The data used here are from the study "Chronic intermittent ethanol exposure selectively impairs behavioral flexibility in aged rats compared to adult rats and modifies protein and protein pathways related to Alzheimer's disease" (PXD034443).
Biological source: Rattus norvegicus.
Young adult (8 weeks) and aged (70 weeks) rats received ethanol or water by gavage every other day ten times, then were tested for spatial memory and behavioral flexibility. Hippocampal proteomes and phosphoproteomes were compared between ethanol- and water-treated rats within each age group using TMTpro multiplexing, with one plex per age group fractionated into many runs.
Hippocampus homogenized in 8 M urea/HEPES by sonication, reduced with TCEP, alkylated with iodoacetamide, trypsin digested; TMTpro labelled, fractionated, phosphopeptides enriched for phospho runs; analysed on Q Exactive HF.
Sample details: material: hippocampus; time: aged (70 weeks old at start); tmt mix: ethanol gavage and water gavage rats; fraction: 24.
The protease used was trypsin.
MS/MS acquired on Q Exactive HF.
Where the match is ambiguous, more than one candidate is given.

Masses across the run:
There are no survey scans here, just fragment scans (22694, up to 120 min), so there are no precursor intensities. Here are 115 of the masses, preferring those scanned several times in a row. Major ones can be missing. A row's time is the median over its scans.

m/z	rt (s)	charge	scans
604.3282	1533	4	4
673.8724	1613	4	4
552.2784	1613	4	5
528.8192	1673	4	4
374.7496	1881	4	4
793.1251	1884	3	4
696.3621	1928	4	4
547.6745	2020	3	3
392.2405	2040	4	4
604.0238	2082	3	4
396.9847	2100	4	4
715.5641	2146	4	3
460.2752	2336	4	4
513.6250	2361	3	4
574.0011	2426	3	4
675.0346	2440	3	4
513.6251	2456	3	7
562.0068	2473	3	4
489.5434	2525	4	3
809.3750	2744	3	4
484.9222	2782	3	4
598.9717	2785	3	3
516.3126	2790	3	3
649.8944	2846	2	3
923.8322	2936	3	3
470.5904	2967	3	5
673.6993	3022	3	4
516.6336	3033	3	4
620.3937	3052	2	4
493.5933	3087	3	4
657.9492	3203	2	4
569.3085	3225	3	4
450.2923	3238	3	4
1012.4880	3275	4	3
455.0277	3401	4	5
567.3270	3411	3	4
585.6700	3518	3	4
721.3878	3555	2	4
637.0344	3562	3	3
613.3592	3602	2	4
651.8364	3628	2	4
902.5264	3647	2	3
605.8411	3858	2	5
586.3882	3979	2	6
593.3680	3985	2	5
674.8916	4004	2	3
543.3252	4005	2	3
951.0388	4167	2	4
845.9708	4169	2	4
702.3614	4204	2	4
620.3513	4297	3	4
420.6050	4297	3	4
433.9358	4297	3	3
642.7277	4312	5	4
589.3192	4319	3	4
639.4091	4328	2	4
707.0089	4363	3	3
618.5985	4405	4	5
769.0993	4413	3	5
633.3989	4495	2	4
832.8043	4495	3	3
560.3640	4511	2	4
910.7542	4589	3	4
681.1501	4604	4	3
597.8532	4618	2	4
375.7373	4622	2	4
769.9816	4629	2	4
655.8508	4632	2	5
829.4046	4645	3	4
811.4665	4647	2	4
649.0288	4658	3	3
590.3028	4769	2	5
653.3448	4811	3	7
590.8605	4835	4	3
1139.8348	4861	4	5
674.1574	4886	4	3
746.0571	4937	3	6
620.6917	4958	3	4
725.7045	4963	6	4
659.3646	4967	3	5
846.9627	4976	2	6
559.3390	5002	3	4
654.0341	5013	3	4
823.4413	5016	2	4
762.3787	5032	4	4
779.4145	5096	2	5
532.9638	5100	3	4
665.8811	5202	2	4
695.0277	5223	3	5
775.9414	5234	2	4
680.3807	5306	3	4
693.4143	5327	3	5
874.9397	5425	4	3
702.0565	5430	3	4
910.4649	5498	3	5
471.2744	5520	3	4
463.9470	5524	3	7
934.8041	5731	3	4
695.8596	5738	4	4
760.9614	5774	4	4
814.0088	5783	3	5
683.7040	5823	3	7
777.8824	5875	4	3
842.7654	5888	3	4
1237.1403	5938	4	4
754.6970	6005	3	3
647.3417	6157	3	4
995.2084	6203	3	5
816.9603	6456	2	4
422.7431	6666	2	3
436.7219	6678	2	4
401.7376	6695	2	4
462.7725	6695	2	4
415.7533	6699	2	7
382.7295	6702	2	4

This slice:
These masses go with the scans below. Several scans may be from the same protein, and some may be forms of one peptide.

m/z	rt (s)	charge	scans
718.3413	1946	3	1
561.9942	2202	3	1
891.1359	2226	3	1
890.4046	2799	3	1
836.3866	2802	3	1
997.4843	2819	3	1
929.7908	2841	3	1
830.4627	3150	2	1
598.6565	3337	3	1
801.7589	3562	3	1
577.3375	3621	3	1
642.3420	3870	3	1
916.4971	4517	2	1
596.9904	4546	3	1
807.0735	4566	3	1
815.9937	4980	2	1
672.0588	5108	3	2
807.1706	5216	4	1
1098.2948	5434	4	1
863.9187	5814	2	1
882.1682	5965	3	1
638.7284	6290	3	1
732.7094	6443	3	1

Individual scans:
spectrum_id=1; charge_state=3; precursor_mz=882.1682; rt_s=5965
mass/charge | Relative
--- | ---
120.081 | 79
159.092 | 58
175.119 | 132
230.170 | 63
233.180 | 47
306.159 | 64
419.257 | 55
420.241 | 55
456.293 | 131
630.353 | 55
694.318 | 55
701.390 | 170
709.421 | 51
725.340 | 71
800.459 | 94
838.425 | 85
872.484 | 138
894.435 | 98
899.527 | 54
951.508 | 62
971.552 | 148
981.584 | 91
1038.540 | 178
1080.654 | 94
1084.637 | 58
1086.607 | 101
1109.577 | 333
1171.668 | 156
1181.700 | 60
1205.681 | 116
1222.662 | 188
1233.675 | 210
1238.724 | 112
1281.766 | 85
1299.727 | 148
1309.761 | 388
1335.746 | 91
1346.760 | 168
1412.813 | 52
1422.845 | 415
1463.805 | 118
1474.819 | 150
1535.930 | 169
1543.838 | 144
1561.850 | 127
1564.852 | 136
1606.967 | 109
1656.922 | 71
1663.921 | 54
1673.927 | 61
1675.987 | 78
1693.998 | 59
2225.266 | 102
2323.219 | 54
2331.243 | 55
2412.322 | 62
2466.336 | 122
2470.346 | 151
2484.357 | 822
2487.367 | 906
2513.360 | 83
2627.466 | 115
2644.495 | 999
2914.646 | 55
Peak labels: 2644.495 -> precursor | 1422.845 -> b8 | 1309.761 -> b7 | 1109.577 -> y9 | 1222.662 -> y10 | 1038.540 -> y8 | 1535.930 -> b9 | 1564.852 -> y14 | 175.119 -> y1 | 1463.805 -> y13 | 1238.724 -> b6 | 1606.967 -> b10 | 2225.266 -> y17 | 1080.654 -> b4 | 981.584 -> b3 | 1335.746 -> y11 | 838.425 -> y6 | 1281.766 -> a7 | 1675.987 -> b11-H2O | 725.340 -> y5 | 951.508 -> y7 | 1181.700 -> b5 | 1693.998 -> b11 | 420.241 -> b1 | 1663.921 -> y15
Likeliest peptide: (tmtpro)-DK(tmtpro)EVTGALIASLINC(cam)YIR
Estimated probability: 99%

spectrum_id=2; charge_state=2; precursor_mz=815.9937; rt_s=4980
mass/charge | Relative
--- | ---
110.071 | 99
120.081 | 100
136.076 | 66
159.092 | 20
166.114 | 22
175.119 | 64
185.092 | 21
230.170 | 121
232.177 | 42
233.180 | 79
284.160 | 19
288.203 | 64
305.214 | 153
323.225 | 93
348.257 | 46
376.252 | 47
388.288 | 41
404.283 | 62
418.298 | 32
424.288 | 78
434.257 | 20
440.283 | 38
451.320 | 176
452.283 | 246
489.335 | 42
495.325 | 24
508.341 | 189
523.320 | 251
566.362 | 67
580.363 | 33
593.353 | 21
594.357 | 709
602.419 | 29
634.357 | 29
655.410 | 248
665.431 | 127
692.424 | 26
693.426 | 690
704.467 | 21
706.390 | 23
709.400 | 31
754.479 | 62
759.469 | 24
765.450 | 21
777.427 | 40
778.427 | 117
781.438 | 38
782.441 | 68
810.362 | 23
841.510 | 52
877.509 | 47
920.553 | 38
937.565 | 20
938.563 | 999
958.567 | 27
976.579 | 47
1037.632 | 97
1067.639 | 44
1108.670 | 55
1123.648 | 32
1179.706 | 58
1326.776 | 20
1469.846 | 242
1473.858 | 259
Peak labels: 938.563 -> y6 | 594.357 -> b3 | 693.426 -> b4 | 523.320 -> b2 | 655.410 -> y3 | 452.283 -> b1 | 508.341 -> y2 | 451.320 -> y1 | 305.214 -> whole tag | 665.431 -> a4 | 120.081 -> F immonium | 1037.632 -> y7 | 424.288 -> a1 | 566.362 -> a3 | 754.479 -> y4 | 1179.706 -> y9 | 1108.670 -> y8 | 841.510 -> y5 | 877.509 -> b6 | 976.579 -> b7 | 920.553 -> y6-H2O | 1123.648 -> b8 | 958.567 -> b7-H2O | 495.325 -> a2 | 185.092 -> internal PS | 284.160 -> internal VPS
Likeliest peptide: (tmtpro)-FAAVPSVFGK(tmtpro)
Estimated probability: 99%

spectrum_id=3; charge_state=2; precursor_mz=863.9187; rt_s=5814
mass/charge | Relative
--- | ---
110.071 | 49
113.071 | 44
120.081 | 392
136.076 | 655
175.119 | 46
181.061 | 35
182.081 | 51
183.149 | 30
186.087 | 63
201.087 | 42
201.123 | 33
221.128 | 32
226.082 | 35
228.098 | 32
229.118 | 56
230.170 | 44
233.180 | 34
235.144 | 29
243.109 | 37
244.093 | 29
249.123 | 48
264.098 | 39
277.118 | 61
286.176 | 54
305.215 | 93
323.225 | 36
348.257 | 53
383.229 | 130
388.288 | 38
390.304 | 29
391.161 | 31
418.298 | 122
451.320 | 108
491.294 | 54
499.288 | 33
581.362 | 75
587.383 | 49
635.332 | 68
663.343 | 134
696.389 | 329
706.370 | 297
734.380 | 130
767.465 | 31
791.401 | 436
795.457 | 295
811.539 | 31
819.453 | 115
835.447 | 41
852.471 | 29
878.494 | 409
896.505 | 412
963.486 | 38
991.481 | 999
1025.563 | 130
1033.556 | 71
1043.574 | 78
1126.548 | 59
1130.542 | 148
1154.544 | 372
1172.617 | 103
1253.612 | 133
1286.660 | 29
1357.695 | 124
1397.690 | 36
Peak labels: 136.076 -> Y immonium | 896.505 -> b5 | 878.494 -> b5-H2O | 120.081 -> F immonium | 696.389 -> b3 | 795.457 -> b4 | 1025.563 -> b6-H2O | 1357.695 -> b9 | 418.298 -> b1 | 1172.617 -> b7 | 305.215 -> whole tag | 1043.574 -> b6 | 581.362 -> b2 | 186.087 -> internal NA | 277.118 -> internal FE | 182.081 -> y1 | 249.123 -> internal TF | 243.109 -> internal NAG | 1397.690 -> b10-NH3 | 226.082 -> internal EN-H2O | 201.123 -> internal VT | 221.128 -> internal TF-CO | 391.161 -> internal FEN | 767.465 -> a4 | 1286.660 -> b8 | 390.304 -> a1 | 244.093 -> internal EN
Likeliest peptide: (tmtpro)-LYDVTFENAGMY
Estimated probability: 99%

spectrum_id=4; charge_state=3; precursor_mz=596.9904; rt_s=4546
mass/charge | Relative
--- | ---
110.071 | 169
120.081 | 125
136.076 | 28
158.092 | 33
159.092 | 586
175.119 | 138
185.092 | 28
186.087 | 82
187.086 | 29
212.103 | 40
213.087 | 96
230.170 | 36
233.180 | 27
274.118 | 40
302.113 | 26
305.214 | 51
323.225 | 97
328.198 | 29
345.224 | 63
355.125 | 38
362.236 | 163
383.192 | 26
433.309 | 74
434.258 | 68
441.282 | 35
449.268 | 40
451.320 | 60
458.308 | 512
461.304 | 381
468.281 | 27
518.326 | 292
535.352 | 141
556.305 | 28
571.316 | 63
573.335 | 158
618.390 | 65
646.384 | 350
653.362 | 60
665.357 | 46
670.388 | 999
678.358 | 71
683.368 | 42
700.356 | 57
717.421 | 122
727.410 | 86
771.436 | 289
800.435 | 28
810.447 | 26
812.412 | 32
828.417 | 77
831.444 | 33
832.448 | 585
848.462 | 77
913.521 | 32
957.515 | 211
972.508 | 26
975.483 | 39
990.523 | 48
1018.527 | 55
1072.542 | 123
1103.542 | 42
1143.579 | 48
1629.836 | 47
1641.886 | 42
Peak labels: 670.388 -> y6 | 159.092 -> W immonium | 832.448 -> b6 | 458.308 -> y4 | 461.304 -> b2 | 646.384 -> b4 | 518.326 -> b3 | 771.436 -> y7 | 957.515 -> y8 | 362.236 -> b1 | 573.335 -> y5 | 175.119 -> y1 | 1072.542 -> y9 | 717.421 -> b5 | 213.087 -> internal PD | 186.087 -> internal GQ | 433.309 -> a2 | 618.390 -> a4 | 345.224 -> y3 | 653.362 -> y6-NH3 | 1018.527 -> b7 | 305.214 -> whole tag | 1143.579 -> y10 | 274.118 -> internal DW-CO | 441.282 -> y4-NH3 | 158.092 -> y1-NH3 | 328.198 -> y3-NH3 | 185.092 -> internal PD-CO | 556.305 -> y5-NH3 | 302.113 -> internal DW | 383.192 -> internal PDLG
Likeliest peptide: (tmtpro)-GVGQADWTPDLGLR
Estimated probability: 99%

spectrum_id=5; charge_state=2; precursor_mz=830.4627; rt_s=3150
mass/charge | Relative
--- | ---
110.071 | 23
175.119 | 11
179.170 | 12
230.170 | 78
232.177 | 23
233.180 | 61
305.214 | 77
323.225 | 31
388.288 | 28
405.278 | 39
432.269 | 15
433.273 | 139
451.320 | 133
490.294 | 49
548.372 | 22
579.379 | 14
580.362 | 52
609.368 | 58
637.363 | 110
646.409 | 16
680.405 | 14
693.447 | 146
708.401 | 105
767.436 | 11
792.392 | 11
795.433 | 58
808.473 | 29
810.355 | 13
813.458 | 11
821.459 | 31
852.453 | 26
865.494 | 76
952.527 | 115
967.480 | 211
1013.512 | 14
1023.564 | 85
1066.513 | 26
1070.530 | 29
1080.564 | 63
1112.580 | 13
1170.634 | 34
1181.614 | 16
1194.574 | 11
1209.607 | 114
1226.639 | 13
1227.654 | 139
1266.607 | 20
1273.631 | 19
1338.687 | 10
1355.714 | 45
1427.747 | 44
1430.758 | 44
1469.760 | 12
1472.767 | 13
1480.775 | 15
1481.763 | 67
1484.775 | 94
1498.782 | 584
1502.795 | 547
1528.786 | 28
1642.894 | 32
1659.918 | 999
Peak labels: 1659.918 -> precursor | 967.480 -> b7 | 693.447 -> y3 | 1227.654 -> y9 | 433.273 -> b1 | 451.320 -> y1 | 952.527 -> y6 | 1209.607 -> b9 | 637.363 -> b3 | 708.401 -> b4 | 1023.564 -> y7 | 305.214 -> whole tag | 865.494 -> y5 | 1080.564 -> b8 | 795.433 -> b5 | 609.368 -> a3 | 580.362 -> y2 | 490.294 -> b2 | 405.278 -> a1 | 1170.634 -> y8 | 821.459 -> precursor-H2O 2+ | 808.473 -> y4 | 852.453 -> b6 | 1181.614 -> a9 | 680.405 -> a4 | 767.436 -> a5
Likeliest peptide: (tmtpro)-QGFASGDLEK(tmtpro)
Estimated probability: 99%

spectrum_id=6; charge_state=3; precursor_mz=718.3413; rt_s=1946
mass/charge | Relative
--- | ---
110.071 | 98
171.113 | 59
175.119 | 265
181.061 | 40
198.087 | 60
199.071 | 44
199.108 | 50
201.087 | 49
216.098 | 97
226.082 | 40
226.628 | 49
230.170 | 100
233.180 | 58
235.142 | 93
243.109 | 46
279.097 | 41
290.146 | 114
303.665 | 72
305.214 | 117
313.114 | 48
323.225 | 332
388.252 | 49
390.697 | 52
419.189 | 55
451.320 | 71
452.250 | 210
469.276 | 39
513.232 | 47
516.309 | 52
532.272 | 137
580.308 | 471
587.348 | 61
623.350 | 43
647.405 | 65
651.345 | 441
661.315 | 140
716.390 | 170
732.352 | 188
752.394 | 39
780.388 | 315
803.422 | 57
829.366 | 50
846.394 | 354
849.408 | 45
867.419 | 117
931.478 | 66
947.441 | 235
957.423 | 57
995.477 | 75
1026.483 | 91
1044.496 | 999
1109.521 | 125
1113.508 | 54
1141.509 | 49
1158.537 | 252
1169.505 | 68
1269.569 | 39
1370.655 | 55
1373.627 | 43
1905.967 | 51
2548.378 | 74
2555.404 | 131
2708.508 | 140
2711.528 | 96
Peak labels: 1044.496 -> y9 | 580.308 -> b2 | 651.345 -> b3 | 846.394 -> y7 | 780.388 -> b4 | 175.119 -> y1 | 1158.537 -> y10 | 947.441 -> y8 | 452.250 -> b1 | 732.352 -> y6 | 716.390 -> b4-CH4SO | 661.315 -> y5 | 532.272 -> y4 | 1109.521 -> b7 | 305.214 -> whole tag | 867.419 -> b5 | 290.146 -> y2 | 216.098 -> internal SQ | 1026.483 -> y9-H2O | 995.477 -> b6 | 931.478 -> b6-CH4SO | 587.348 -> b3-CH4SO | 198.087 -> internal SQ-H2O | 171.113 -> internal PT-CO | 803.422 -> b5-CH4SO | 419.189 -> y3 | 516.309 -> b2-CH4SO | 829.366 -> y7-NH3 | 199.108 -> internal PT | 201.087 -> internal AE | 1141.509 -> y10-NH3 | 513.232 -> internal PTNAE | 243.109 -> internal QN | 849.408 -> b5-H2O | 1373.627 -> y12 | 623.350 -> a3 | 1269.569 -> y11-NH3 | 752.394 -> a4
Likeliest peptide: (tmtpro)-M(ox)QAESQNPTNAELEDR
Estimated probability: 99%

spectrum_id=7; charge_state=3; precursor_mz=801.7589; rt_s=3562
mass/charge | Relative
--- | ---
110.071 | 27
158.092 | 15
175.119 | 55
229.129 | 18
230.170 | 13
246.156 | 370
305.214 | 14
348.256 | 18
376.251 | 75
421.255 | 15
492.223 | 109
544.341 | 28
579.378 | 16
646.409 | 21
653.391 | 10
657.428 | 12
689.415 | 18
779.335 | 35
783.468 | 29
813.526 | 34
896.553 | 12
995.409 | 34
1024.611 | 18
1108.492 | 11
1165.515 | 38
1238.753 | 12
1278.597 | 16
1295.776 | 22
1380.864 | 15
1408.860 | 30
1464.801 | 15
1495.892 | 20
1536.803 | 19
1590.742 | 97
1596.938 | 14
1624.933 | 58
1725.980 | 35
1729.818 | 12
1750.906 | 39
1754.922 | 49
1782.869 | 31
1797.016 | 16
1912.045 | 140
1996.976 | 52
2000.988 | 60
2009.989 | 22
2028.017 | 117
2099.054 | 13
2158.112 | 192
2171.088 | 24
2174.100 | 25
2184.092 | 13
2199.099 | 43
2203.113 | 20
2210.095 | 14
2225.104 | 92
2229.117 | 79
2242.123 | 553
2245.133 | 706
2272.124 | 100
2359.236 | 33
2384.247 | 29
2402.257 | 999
Peak labels: 246.156 -> y2 | 2158.112 -> b19 | 1912.045 -> b17 | 2028.017 -> y20 | 492.223 -> y4 | 1590.742 -> y16 | 376.251 -> b1 | 1624.933 -> b14 | 175.119 -> y1 | 1165.515 -> y11 | 779.335 -> y7 | 1725.980 -> b15 | 995.409 -> y9 | 813.526 -> b5 | 1408.860 -> b12 | 544.341 -> b3 | 2009.989 -> y20-H2O | 1295.776 -> b11 | 1495.892 -> b13 | 229.129 -> y2-NH3 | 348.256 -> a1 | 1797.016 -> b16 | 1278.597 -> y12 | 158.092 -> y1-NH3 | 1380.864 -> a12 | 305.214 -> whole tag | 1596.938 -> a14 | 1729.818 -> y17-NH3 | 1238.753 -> b10 | 657.428 -> b4 | 1108.492 -> y10
Likeliest peptide: (tmtpro)-APAIRPGGTLGLSETADMDAR
Estimated probability: 99%

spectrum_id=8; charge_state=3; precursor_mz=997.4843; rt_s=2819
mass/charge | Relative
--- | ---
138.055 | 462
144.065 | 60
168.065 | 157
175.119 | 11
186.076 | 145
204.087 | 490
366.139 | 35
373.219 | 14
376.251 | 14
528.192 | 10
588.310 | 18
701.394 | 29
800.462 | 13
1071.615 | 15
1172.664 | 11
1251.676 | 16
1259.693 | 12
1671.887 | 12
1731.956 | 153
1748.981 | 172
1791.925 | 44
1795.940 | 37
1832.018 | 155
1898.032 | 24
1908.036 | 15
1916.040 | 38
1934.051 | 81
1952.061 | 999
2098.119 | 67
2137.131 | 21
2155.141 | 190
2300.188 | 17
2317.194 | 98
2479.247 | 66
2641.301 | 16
Peak labels: 1952.061 -> Y1 | 204.087 -> ox HexNAc | 138.055 -> ox HexNAc fragment | 2155.141 -> Y2 | 1748.981 -> Y0 | 168.065 -> ox HexNAc-2H2O | 186.076 -> ox HexNAc-H2O | 2317.194 -> Y3 | 2098.119 -> Y1+Fuc | 2479.247 -> Y4 | 144.065 -> ox HexNAc fragment | 366.139 -> ox HexHexNAc | 701.394 -> y6 | 588.310 -> y5 | 2641.301 -> Y5 | 1071.615 -> y10 | 373.219 -> y3 | 376.251 -> b1 | 800.462 -> y7 | 1259.693 -> y12 | 1172.664 -> y11 | 175.119 -> y1 | 528.192 -> ox Hex2HexNAc
Likeliest peptide: (tmtpro)-AN(HexNAc3Hex3Fuc1)STGTLVITNPTR
Estimated probability: 90%

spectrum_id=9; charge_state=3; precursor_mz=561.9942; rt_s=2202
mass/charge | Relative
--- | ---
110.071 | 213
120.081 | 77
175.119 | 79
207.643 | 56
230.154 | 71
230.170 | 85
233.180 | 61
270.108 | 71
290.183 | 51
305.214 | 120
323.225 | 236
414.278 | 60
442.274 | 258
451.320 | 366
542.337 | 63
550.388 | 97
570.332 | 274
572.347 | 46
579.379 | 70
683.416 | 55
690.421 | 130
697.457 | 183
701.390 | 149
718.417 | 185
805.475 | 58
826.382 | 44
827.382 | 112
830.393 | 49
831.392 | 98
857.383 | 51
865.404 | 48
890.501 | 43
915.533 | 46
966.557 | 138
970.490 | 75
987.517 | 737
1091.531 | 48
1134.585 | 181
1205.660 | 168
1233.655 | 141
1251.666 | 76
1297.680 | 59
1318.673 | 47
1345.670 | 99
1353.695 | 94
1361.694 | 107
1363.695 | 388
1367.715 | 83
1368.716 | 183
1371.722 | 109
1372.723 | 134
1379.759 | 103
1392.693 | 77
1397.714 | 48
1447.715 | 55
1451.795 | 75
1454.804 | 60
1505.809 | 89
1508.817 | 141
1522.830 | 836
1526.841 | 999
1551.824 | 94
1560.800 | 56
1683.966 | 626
Peak labels: 987.517 -> b6 | 1683.966 -> precursor | 451.320 -> y1 | 718.417 -> b3 | 697.457 -> y3 | 1134.585 -> b7 | 1205.660 -> a8 | 701.390 -> b3-NH3 | 1233.655 -> b8 | 966.557 -> y6 | 690.421 -> a3 | 305.214 -> whole tag | 550.388 -> y2 | 120.081 -> F immonium | 970.490 -> b6-NH3 | 270.108 -> internal PGD | 572.347 -> b2-NH3
Likeliest peptide: (tmtpro)-RQEPGDFVK(tmtpro)
Estimated probability: 99%

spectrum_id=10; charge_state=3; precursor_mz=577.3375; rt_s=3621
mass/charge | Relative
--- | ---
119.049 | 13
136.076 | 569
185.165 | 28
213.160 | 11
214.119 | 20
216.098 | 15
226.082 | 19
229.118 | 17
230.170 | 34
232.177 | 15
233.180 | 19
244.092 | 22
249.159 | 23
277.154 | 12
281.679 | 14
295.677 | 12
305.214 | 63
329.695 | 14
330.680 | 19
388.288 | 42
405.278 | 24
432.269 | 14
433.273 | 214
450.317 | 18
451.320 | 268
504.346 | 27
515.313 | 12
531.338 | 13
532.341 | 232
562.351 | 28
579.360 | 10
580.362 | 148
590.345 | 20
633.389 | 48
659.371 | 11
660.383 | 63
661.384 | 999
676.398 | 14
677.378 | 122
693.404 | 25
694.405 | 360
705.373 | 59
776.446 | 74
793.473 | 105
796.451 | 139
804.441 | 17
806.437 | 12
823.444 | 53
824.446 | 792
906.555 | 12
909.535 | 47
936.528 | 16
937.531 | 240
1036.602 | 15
Peak labels: 661.384 -> b3 | 824.446 -> b4 | 136.076 -> Y immonium | 694.405 -> y3 | 451.320 -> y1 | 937.531 -> b5 | 532.341 -> b2 | 433.273 -> b1 | 580.362 -> y2 | 796.451 -> a4 | 677.378 -> y3-NH3 | 793.473 -> y4 | 776.446 -> y4-NH3 | 305.214 -> whole tag | 633.389 -> a3 | 909.535 -> a5 | 562.351 -> y2-H2O | 185.165 -> internal LV-CO | 504.346 -> a2 | 405.278 -> a1 | 249.159 -> internal YL-CO | 244.092 -> internal NE | 214.119 -> internal VN | 226.082 -> internal NE-H2O | 229.118 -> internal VE | 216.098 -> internal NE-CO | 1036.602 -> b6 | 676.398 -> y3-H2O | 281.679 -> y2-H2O 2+ | 277.154 -> internal YL | 806.437 -> b4-H2O | 515.313 -> b2-NH3 | 906.555 -> y5 | 213.160 -> internal LV
Likeliest peptide: (tmtpro)-QVEYLVNEK(tmtpro)
Estimated probability: 99%

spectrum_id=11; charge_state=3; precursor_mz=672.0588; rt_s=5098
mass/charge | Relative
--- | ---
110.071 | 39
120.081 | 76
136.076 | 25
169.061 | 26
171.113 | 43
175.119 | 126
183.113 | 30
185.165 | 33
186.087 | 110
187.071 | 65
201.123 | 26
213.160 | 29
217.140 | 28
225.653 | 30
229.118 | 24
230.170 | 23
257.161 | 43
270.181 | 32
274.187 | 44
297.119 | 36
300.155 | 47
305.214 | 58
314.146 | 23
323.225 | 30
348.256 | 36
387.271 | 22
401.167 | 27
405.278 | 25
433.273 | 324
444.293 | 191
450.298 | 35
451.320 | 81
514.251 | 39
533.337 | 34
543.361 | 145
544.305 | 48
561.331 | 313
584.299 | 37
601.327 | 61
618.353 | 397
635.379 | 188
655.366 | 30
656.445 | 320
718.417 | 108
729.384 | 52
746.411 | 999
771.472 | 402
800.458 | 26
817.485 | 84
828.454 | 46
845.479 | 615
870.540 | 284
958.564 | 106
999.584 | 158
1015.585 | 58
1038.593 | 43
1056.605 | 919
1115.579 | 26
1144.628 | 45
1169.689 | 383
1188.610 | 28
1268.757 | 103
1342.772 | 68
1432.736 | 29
Peak labels: 746.411 -> b4 | 1056.605 -> y10 | 845.479 -> b5 | 771.472 -> y7 | 618.353 -> b3 | 1169.689 -> y11 | 433.273 -> b1 | 656.445 -> y6 | 561.331 -> b2 | 870.540 -> y8 | 444.293 -> y4 | 999.584 -> y9 | 543.361 -> y5 | 175.119 -> y1 | 186.087 -> internal QG | 718.417 -> y14-H2O 2+ | 958.564 -> b6 | 1268.757 -> y12 | 817.485 -> a5 | 187.071 -> internal GE | 601.327 -> b3-NH3 | 1015.585 -> b7 | 305.214 -> whole tag | 729.384 -> b4-NH3 | 544.305 -> b2-NH3 | 300.155 -> internal LGE | 828.454 -> b5-NH3 | 1144.628 -> b8 | 274.187 -> y2 | 257.161 -> y2-NH3 | 171.113 -> internal LG | 1038.593 -> y10-H2O | 533.337 -> a2 | 185.165 -> internal VL-CO | 270.181 -> internal VLG | 213.160 -> internal VL | 401.167 -> internal GEVD | 169.061 -> internal GE-H2O | 201.123 -> internal EV-CO | 405.278 -> a1 | 229.118 -> internal EV | 314.146 -> internal QGQ | 387.271 -> y3
Likeliest peptide: (tmtpro)-QQGQVLGEVDLVGIVR
Estimated probability: 99%

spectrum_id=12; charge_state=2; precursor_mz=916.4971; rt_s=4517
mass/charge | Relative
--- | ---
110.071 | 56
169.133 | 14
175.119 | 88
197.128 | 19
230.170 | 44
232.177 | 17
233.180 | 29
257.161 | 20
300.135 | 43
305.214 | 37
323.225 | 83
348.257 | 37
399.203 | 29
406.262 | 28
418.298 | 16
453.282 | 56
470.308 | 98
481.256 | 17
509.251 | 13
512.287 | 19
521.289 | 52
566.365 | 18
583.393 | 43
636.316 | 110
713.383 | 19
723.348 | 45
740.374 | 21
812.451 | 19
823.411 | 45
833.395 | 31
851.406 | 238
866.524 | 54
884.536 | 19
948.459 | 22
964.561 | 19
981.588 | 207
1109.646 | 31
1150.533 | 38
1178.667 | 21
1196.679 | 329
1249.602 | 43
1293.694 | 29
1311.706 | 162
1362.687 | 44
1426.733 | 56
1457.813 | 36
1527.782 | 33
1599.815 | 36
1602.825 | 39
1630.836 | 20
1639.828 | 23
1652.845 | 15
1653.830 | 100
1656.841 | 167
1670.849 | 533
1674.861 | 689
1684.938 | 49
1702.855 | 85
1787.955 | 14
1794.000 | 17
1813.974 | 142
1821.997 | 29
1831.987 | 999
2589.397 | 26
Peak labels: 1831.987 -> precursor | 1196.679 -> y10 | 851.406 -> b5 | 981.588 -> y8 | 1311.706 -> y11 | 636.316 -> b3 | 470.308 -> y4 | 175.119 -> y1 | 1426.733 -> y12 | 453.282 -> y4-NH3 | 521.289 -> b2 | 823.411 -> a5 | 723.348 -> b4 | 1362.687 -> b9 | 1249.602 -> b8 | 583.393 -> y5 | 1150.533 -> b7 | 305.214 -> whole tag | 833.395 -> b5-H2O | 1109.646 -> y9 | 399.203 -> internal PW(ox)V | 1293.694 -> y11-H2O | 406.262 -> b1 | 948.459 -> b6 | 1178.667 -> y10-H2O | 257.161 -> y2-NH3 | 884.536 -> y7 | 512.287 -> internal PW(ox)VL | 964.561 -> y8-NH3 | 566.365 -> y5-NH3
Likeliest peptide: (tmtpro)-TDDSQPW(ox)VLPVVR
Estimated probability: 90%

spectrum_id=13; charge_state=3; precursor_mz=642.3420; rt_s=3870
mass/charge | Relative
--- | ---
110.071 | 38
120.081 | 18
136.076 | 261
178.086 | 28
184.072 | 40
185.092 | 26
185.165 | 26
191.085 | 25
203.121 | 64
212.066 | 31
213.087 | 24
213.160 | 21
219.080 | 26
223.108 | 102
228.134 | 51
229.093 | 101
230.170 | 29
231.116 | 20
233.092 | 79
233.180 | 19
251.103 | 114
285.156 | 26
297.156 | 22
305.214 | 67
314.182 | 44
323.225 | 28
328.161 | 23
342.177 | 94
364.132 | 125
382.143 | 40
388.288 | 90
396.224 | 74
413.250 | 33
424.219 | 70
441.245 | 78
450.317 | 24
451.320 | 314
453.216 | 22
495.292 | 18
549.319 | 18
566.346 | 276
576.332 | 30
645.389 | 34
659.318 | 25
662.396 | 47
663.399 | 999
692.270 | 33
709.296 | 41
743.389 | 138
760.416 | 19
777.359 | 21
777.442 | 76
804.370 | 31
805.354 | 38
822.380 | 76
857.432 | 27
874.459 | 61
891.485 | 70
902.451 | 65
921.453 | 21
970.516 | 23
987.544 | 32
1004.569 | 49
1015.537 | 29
Peak labels: 663.399 -> y3 | 451.320 -> y1 | 566.346 -> y2 | 136.076 -> Y immonium | 364.132 -> b3-H2O | 251.103 -> b2 | 223.108 -> a2 | 229.093 -> internal NN | 342.177 -> internal INN | 233.092 -> b2-H2O | 441.245 -> internal VINN | 777.442 -> y4 | 822.380 -> b8 | 891.485 -> y5 | 305.214 -> whole tag | 203.121 -> internal MV-CO | 874.459 -> y5-NH3 | 228.134 -> internal NL | 1004.569 -> y6 | 709.296 -> b7 | 382.143 -> b3 | 805.354 -> b8-NH3 | 645.389 -> y3-H2O | 692.270 -> b7-NH3 | 987.544 -> y6-NH3 | 804.370 -> b8-H2O | 185.165 -> internal LV-CO | 219.080 -> internal SM | 285.156 -> internal GNL | 185.092 -> internal PD-CO | 191.085 -> internal SM-CO | 213.087 -> internal PD | 328.161 -> internal VGGN | 213.160 -> internal LV | 921.453 -> b9 | 231.116 -> internal MV | 760.416 -> y4-NH3 | 549.319 -> y2-NH3
Likeliest peptide: YSMVGGNLVINNPDK(tmtpro)
Estimated probability: 99%

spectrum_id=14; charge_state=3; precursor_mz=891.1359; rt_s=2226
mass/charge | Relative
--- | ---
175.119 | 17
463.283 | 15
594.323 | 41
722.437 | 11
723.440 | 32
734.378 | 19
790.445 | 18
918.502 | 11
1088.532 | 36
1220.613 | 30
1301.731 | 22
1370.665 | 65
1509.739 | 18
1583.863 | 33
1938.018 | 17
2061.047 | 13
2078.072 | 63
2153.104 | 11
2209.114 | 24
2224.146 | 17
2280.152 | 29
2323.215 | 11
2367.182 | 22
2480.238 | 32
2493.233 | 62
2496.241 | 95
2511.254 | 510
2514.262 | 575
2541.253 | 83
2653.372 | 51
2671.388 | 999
Peak labels: 2671.388 -> precursor | 1370.665 -> y13 | 2078.072 -> y19 | 594.323 -> b3 | 1088.532 -> y10 | 1583.863 -> b12 | 2480.238 -> b21-NH3 | 2280.152 -> y21 | 2209.114 -> y20 | 1301.731 -> b9 | 734.378 -> y7 | 1509.739 -> y14-NH3 | 790.445 -> b5 | 175.119 -> y1 | 2224.146 -> b18 | 1938.018 -> b15 | 463.283 -> b2 | 2061.047 -> y19-NH3 | 918.502 -> b6 | 2153.104 -> b17 | 2323.215 -> b19
Likeliest peptide: (tmtpro)-SAMPVQQVRPGQPQEQSAVSSR
Estimated probability: 99%

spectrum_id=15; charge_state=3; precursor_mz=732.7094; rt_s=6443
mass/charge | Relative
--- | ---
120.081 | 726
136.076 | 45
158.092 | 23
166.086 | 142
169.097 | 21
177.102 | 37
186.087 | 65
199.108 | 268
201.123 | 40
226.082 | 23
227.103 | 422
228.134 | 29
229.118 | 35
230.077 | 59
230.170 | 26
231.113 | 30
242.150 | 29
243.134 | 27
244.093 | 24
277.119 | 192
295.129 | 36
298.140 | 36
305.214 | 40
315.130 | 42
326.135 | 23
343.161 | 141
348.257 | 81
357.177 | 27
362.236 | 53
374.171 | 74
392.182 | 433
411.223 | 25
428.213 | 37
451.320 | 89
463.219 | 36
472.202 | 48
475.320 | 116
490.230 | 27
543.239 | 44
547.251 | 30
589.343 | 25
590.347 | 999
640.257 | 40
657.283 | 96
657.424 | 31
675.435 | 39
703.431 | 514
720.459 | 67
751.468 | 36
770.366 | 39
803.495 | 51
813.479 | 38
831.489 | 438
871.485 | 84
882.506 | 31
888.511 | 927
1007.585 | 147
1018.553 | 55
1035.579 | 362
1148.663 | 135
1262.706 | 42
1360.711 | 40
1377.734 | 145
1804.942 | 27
Peak labels: 590.347 -> b3 | 888.511 -> b6 | 120.081 -> F immonium | 703.431 -> b4 | 831.489 -> b5 | 392.182 -> y3 | 227.103 -> internal PE | 1035.579 -> b7 | 199.108 -> internal PE-CO | 277.119 -> y2-H2O | 1007.585 -> a7 | 1377.734 -> b10 | 166.086 -> y1 | 343.161 -> internal LND | 1148.663 -> b8 | 475.320 -> b2 | 871.485 -> b6-NH3 | 374.171 -> y3-H2O | 186.087 -> internal QG | 230.077 -> internal ND | 1018.553 -> b7-NH3 | 362.236 -> b1 | 803.495 -> a5 | 472.202 -> internal NDLE | 315.130 -> internal ENA | 1262.706 -> b9 | 201.123 -> internal LD-CO | 305.214 -> whole tag | 1360.711 -> b10-NH3 | 675.435 -> a4 | 813.479 -> b5-H2O | 428.213 -> internal LENA | 298.140 -> internal APE | 295.129 -> y2 | 463.219 -> y4 | 229.118 -> internal LD | 242.150 -> internal LQ | 228.134 -> internal LN | 357.177 -> internal DLQ | 1804.942 -> b14 | 243.134 -> internal LE | 490.230 -> internal FLND | 244.093 -> internal EN | 158.092 -> internal QG-CO | 226.082 -> internal EN-H2O | 169.097 -> internal AP
Likeliest peptide: (tmtpro)-GLDLQGFLNDLENAPEF
Estimated probability: 99%

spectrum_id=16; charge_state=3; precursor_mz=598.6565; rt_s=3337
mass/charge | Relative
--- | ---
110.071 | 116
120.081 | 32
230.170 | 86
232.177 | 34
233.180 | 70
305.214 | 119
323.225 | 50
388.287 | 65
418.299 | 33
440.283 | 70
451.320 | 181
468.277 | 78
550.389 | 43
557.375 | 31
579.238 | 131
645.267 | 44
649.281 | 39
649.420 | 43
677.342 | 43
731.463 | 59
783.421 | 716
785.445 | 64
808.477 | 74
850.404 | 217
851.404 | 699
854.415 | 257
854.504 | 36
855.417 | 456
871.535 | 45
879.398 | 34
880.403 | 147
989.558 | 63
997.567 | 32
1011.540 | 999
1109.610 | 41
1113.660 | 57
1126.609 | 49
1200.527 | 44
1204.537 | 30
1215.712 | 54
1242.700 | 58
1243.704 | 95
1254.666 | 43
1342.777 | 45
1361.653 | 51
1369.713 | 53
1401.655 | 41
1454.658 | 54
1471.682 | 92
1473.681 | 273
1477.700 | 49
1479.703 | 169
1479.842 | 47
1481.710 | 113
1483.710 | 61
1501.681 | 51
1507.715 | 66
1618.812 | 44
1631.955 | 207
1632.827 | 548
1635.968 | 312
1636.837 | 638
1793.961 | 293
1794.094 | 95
Peak labels: none made
Likeliest peptide: unknown

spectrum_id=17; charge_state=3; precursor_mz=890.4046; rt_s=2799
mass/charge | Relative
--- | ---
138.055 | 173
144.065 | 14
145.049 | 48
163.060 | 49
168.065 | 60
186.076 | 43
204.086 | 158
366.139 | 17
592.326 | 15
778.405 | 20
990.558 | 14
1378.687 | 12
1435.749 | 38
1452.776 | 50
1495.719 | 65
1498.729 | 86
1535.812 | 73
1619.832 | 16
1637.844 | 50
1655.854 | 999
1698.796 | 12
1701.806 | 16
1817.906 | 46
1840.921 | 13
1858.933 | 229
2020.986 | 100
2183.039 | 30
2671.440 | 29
Peak labels: 1655.854 -> Y1 | 1858.933 -> Y2 | 138.055 -> ox HexNAc fragment | 204.086 -> ox HexNAc | 2020.986 -> Y3 | 168.065 -> ox HexNAc-2H2O | 1452.776 -> Y0 | 186.076 -> ox HexNAc-H2O | 2183.039 -> Y4 | 778.405 -> b4 | 366.139 -> ox HexHexNAc | 592.326 -> b3 | 144.065 -> ox HexNAc fragment | 990.558 -> b6
Likeliest peptide: (tmtpro)-GTEWLVN(HexNAc2Hex5)SSR
Estimated probability: 90%

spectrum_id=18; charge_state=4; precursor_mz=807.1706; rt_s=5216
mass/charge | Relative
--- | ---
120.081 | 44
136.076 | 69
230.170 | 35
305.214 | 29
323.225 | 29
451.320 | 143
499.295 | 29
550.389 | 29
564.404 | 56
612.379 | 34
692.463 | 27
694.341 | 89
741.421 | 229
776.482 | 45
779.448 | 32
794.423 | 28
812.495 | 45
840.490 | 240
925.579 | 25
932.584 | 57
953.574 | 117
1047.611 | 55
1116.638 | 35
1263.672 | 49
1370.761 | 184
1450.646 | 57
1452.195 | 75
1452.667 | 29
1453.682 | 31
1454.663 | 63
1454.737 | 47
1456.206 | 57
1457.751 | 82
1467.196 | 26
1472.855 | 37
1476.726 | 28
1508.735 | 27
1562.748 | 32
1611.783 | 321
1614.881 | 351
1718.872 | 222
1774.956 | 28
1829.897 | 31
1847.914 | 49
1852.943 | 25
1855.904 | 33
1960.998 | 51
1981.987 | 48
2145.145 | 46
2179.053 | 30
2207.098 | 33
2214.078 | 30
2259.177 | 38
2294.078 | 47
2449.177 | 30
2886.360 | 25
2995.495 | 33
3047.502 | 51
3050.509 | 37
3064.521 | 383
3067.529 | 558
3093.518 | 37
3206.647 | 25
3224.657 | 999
Peak labels: 1614.881 -> y11 | 1611.783 -> b12 | 1370.761 -> y9 | 451.320 -> y1 | 136.076 -> Y immonium | 932.584 -> y5 | 1047.611 -> y6 | 2294.078 -> b18 | 776.482 -> y4 | 120.081 -> F immonium | 1855.904 -> b14 | 2179.053 -> b17 | 550.389 -> y2 | 305.214 -> whole tag | 794.423 -> b5
Likeliest peptide: (tmtpro)-STEATLSFGYLDPFPPEDRPEVK(tmtpro), carrying a sodium ion in place of a proton (+21.982 Da) at an undetermined site
Estimated probability: 40%

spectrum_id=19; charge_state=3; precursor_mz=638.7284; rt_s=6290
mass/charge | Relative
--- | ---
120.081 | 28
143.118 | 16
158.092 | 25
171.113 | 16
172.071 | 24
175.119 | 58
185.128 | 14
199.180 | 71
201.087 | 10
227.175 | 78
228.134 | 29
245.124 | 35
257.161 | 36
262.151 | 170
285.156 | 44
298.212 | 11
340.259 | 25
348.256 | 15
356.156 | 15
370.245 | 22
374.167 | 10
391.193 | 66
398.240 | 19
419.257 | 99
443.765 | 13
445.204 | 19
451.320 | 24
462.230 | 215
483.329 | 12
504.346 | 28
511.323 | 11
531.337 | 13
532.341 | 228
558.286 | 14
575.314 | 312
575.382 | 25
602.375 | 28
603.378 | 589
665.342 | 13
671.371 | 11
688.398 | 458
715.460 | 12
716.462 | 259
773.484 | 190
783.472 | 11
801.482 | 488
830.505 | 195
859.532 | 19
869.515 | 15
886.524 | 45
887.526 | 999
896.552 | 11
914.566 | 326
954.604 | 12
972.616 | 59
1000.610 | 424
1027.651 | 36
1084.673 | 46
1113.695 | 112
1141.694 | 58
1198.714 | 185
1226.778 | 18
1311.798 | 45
Peak labels: 887.526 -> b7 | 603.378 -> b3 | 801.482 -> y7 | 688.398 -> y6 | 1000.610 -> b8 | 914.566 -> y8 | 575.314 -> y5 | 716.462 -> b4 | 532.341 -> b2 | 462.230 -> y4 | 830.505 -> b6 | 773.484 -> b5 | 1198.714 -> y12 | 262.151 -> y2 | 1113.695 -> b9 | 419.257 -> b1 | 227.175 -> internal LL | 199.180 -> internal LL-CO | 391.193 -> y3 | 972.616 -> a8 | 1141.694 -> y11 | 175.119 -> y1 | 1084.673 -> y10 | 1311.798 -> y13 | 285.156 -> internal LGGG | 1027.651 -> y9 | 245.124 -> y2-NH3 | 228.134 -> internal LGG | 504.346 -> a2 | 340.259 -> internal LLL | 158.092 -> y1-NH3 | 575.382 -> a3 | 172.071 -> internal GGG | 445.204 -> y4-NH3 | 859.532 -> a7 | 1226.778 -> b10 | 143.118 -> internal LG-CO | 171.113 -> internal LG | 869.515 -> b7-H2O | 558.286 -> y5-NH3 | 185.128 -> internal LA | 671.371 -> y6-NH3 | 298.212 -> internal LAL | 896.552 -> y8-H2O | 783.472 -> y7-H2O | 201.087 -> internal AE | 374.167 -> y3-NH3
Likeliest peptide: (tmtpro)-NLALGGGLLLLLAESR
Estimated probability: 99%

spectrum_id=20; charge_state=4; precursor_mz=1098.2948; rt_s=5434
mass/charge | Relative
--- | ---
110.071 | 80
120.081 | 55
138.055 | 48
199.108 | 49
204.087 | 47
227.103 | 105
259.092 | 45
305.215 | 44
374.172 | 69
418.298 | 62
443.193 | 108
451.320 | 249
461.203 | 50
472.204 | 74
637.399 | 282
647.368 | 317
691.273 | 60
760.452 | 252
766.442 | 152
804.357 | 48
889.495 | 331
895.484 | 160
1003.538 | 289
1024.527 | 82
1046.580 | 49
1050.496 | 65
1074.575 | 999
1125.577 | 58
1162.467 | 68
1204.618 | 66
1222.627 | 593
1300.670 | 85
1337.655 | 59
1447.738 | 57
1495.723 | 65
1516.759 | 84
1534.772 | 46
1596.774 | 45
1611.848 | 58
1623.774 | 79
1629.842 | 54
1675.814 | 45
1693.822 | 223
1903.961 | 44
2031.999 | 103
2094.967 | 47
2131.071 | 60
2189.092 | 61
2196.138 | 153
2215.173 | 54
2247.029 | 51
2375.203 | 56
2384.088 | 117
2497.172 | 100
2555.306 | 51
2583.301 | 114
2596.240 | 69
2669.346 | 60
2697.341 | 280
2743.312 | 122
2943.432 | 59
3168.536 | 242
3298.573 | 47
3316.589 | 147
Peak labels: 1074.575 -> b7 | 1222.627 -> y7 | 889.495 -> b5 | 647.368 -> b3 | 1003.538 -> b6 | 637.399 -> y2 | 2697.341 -> b21 | 760.452 -> b4 | 451.320 -> y1 | 3168.536 -> b26 | 1693.822 -> y12 | 895.484 -> y4 | 766.442 -> y3 | 3316.589 -> y26 | 2743.312 -> y21 | 2384.088 -> y18 | 2583.301 -> b20 | 227.103 -> internal PE | 2497.172 -> y19 | 1300.670 -> b9 | 1516.759 -> b11-H2O | 1024.527 -> y5 | 110.071 -> H immonium | 472.204 -> internal NDLE | 374.172 -> internal PEF | 2596.240 -> y20 | 1204.618 -> y7-H2O | 1495.723 -> y10 | 418.298 -> b1 | 2669.346 -> a21 | 1337.655 -> y8 | 2943.432 -> y23 | 1125.577 -> y6 | 1447.738 -> b10 | 2375.203 -> b18 | 120.081 -> F immonium | 2215.173 -> b17 | 1629.842 -> b12-H2O | 2247.029 -> y17 | 2555.306 -> a20 | 461.203 -> internal PEFS | 199.108 -> internal PT | 1046.580 -> a7 | 3298.573 -> y26-H2O | 1534.772 -> b11 | 259.092 -> internal EE | 1596.774 -> y11 | 1675.814 -> y12-H2O | 305.215 -> whole tag
Likeliest peptide: (tmtpro)-LNDLENAPEFSIFVLHAC(cam)AHNPTGTDPTEEEWK(tmtpro)
Estimated probability: 99%

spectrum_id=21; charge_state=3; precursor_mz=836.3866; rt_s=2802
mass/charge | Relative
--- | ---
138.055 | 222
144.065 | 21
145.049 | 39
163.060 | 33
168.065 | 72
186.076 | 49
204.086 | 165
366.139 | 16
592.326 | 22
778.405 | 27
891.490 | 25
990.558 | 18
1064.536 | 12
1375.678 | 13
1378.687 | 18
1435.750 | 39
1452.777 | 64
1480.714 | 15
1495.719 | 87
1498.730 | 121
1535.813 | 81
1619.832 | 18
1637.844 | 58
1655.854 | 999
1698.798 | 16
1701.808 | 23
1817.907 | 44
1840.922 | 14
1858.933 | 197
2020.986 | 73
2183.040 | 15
Peak labels: 1655.854 -> Y1 | 138.055 -> ox HexNAc fragment | 1858.933 -> Y2 | 204.086 -> ox HexNAc | 2020.986 -> Y3 | 168.065 -> ox HexNAc-2H2O | 1452.777 -> Y0 | 186.076 -> ox HexNAc-H2O | 778.405 -> b4 | 891.490 -> b5 | 592.326 -> b3 | 144.065 -> ox HexNAc fragment | 990.558 -> b6 | 366.139 -> ox HexHexNAc | 2183.040 -> Y4
Likeliest peptide: (tmtpro)-GTEWLVN(HexNAc2Hex4)SSR
Estimated probability: 90%

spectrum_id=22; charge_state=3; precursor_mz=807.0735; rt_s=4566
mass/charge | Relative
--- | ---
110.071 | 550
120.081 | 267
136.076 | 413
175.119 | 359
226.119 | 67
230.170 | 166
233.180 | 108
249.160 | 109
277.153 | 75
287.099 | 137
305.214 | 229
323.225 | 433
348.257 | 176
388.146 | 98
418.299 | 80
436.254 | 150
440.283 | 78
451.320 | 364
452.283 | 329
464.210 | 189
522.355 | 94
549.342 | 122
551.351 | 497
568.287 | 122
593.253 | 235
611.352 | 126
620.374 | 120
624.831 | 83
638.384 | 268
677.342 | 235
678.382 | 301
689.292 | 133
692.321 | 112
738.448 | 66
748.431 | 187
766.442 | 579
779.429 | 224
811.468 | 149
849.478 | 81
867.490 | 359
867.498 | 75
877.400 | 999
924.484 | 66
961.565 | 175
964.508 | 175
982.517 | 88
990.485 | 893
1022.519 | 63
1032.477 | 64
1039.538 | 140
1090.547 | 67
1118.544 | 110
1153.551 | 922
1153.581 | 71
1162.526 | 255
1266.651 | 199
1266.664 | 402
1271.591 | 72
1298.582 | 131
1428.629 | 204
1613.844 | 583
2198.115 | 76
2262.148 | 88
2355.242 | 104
Peak labels: 877.400 -> y8 | 1153.551 -> y10 | 990.485 -> y9 | 1613.844 -> b12 | 766.442 -> b4 | 551.351 -> b2 | 136.076 -> Y immonium | 1266.664 -> b9 | 175.119 -> y1 | 867.490 -> b5 | 452.283 -> b1 | 638.384 -> b3 | 120.081 -> F immonium | 593.253 -> y5 | 305.214 -> whole tag | 464.210 -> y4 | 748.431 -> b4-H2O | 964.508 -> b6-H2O | 1039.538 -> b7 | 287.099 -> internal N(deam)GN | 620.374 -> b3-H2O | 692.321 -> y6 | 249.160 -> internal LY-CO | 388.146 -> internal TN(deam)GN | 982.517 -> b6 | 849.478 -> b5-H2O | 277.153 -> internal LY | 1153.581 -> b8 | 738.448 -> a4 | 1022.519 -> b7-NH3
Likeliest peptide: (tmtpro)-FVSQTN(deam)GNLYIANVESSDR
Estimated probability: 99%

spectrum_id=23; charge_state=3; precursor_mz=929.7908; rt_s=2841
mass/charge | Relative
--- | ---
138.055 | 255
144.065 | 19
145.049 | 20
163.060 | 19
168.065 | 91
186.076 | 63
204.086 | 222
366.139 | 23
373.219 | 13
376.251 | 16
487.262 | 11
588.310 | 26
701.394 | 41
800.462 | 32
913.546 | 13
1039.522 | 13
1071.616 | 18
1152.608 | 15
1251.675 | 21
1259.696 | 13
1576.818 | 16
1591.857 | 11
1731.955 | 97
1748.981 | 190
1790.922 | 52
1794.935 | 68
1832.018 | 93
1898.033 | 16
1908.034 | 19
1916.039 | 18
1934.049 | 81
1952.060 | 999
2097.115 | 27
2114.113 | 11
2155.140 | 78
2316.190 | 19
Peak labels: 1952.060 -> Y1 | 138.055 -> ox HexNAc fragment | 204.086 -> ox HexNAc | 1748.981 -> Y0 | 168.065 -> ox HexNAc-2H2O | 2155.140 -> Y2 | 186.076 -> ox HexNAc-H2O | 701.394 -> y6 | 800.462 -> y7 | 588.310 -> y5 | 366.139 -> ox HexHexNAc | 144.065 -> ox HexNAc fragment | 1071.616 -> y10 | 376.251 -> b1 | 373.219 -> y3 | 913.546 -> y8 | 1259.696 -> y12 | 487.262 -> y4
Likeliest peptide: (tmtpro)-ANSTGTLVITNPTR carrying about 1038 Da of N-glycan of unsettled composition
Estimated probability: 90%

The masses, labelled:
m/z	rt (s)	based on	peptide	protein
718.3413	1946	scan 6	(tmtpro)-M(ox)QAESQNPTNAELEDR	Tnks1bp1
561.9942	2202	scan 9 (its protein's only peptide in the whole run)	(tmtpro)-RQEPGDFVK(tmtpro)	Gabra3 (rests on one peptide)
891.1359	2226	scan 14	(tmtpro)-SAMPVQQVRPGQPQEQSAVSSR	Sec23b
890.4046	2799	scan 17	(tmtpro)-GTEWLVN(HexNAc2Hex5)SSR	Cntn1
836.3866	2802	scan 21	(tmtpro)-GTEWLVN(HexNAc2Hex4)SSR	Cntn1
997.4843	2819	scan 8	(tmtpro)-AN(HexNAc3Hex3Fuc1)STGTLVITNPTR	Cntn1
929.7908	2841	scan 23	(tmtpro)-ANSTGTLVITNPTR carrying about 1038 Da of N-glycan of unsettled composition	Cntn1
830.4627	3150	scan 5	(tmtpro)-QGFASGDLEK(tmtpro)	Got1
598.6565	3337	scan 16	unlabelled	-
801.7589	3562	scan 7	(tmtpro)-APAIRPGGTLGLSETADMDAR	Tnks1bp1
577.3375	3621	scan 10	(tmtpro)-QVEYLVNEK(tmtpro)	Got1
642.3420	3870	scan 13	YSMVGGNLVINNPDK(tmtpro)	Cntn1
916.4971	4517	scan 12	(tmtpro)-TDDSQPW(ox)VLPVVR	Got1
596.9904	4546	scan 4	(tmtpro)-GVGQADWTPDLGLR	Tnks1bp1
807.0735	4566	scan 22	(tmtpro)-FVSQTN(deam)GNLYIANVESSDR	Cntn1
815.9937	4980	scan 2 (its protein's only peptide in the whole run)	(tmtpro)-FAAVPSVFGK(tmtpro)	Tenm1 (rests on one peptide)
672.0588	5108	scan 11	(tmtpro)-QQGQVLGEVDLVGIVR	Surf4
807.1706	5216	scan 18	(tmtpro)-STEATLSFGYLDPFPPEDRPEVK(tmtpro) with a sodium ion in place of a proton (+21.982 Da); the site is not settled (only a guess)	Cntn1, if the peptide is right
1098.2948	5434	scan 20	(tmtpro)-LNDLENAPEFSIFVLHAC(cam)AHNPTGTDPTEEEWK(tmtpro)	Got1
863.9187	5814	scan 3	(tmtpro)-LYDVTFENAGMY	Cntn1
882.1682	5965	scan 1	(tmtpro)-DK(tmtpro)EVTGALIASLINC(cam)YIR	a variant or close relative of Nup155
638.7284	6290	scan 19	(tmtpro)-NLALGGGLLLLLAESR	Surf4
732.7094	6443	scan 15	(tmtpro)-GLDLQGFLNDLENAPEF	Got1

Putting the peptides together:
- Scans 3, 8, 13, 17, 21, 22 and 23: 5 peptides of Contactin-1 (Cntn1, Q63198). These scans cover residues 91-105, 188-206, 378-389, 451-460 and 493-506 of its 1021 residues. Scan 18 may belong here too.
- Scans 4, 6 and 7: 3 peptides of Tankyrase 1 binding protein 1 (Tnks1bp1, D3ZF26). These scans cover residues 1051-1066, 1253-1266 and 1561-1581 of its 1705 residues.
- Scans 5, 10, 12, 15 and 20: 5 peptides of Aspartate aminotransferase, cytoplasmic (Got1, P13221). These scans cover residues 43-55, 168-207, 227-236 and 370-378 of its 413 residues.
- Scans 11 and 19: 2 peptides of Surfeit locus protein 1 (Surf4, A0A8L2UMZ7). These scans cover residues 123-138 and 629-644 of its 741 residues.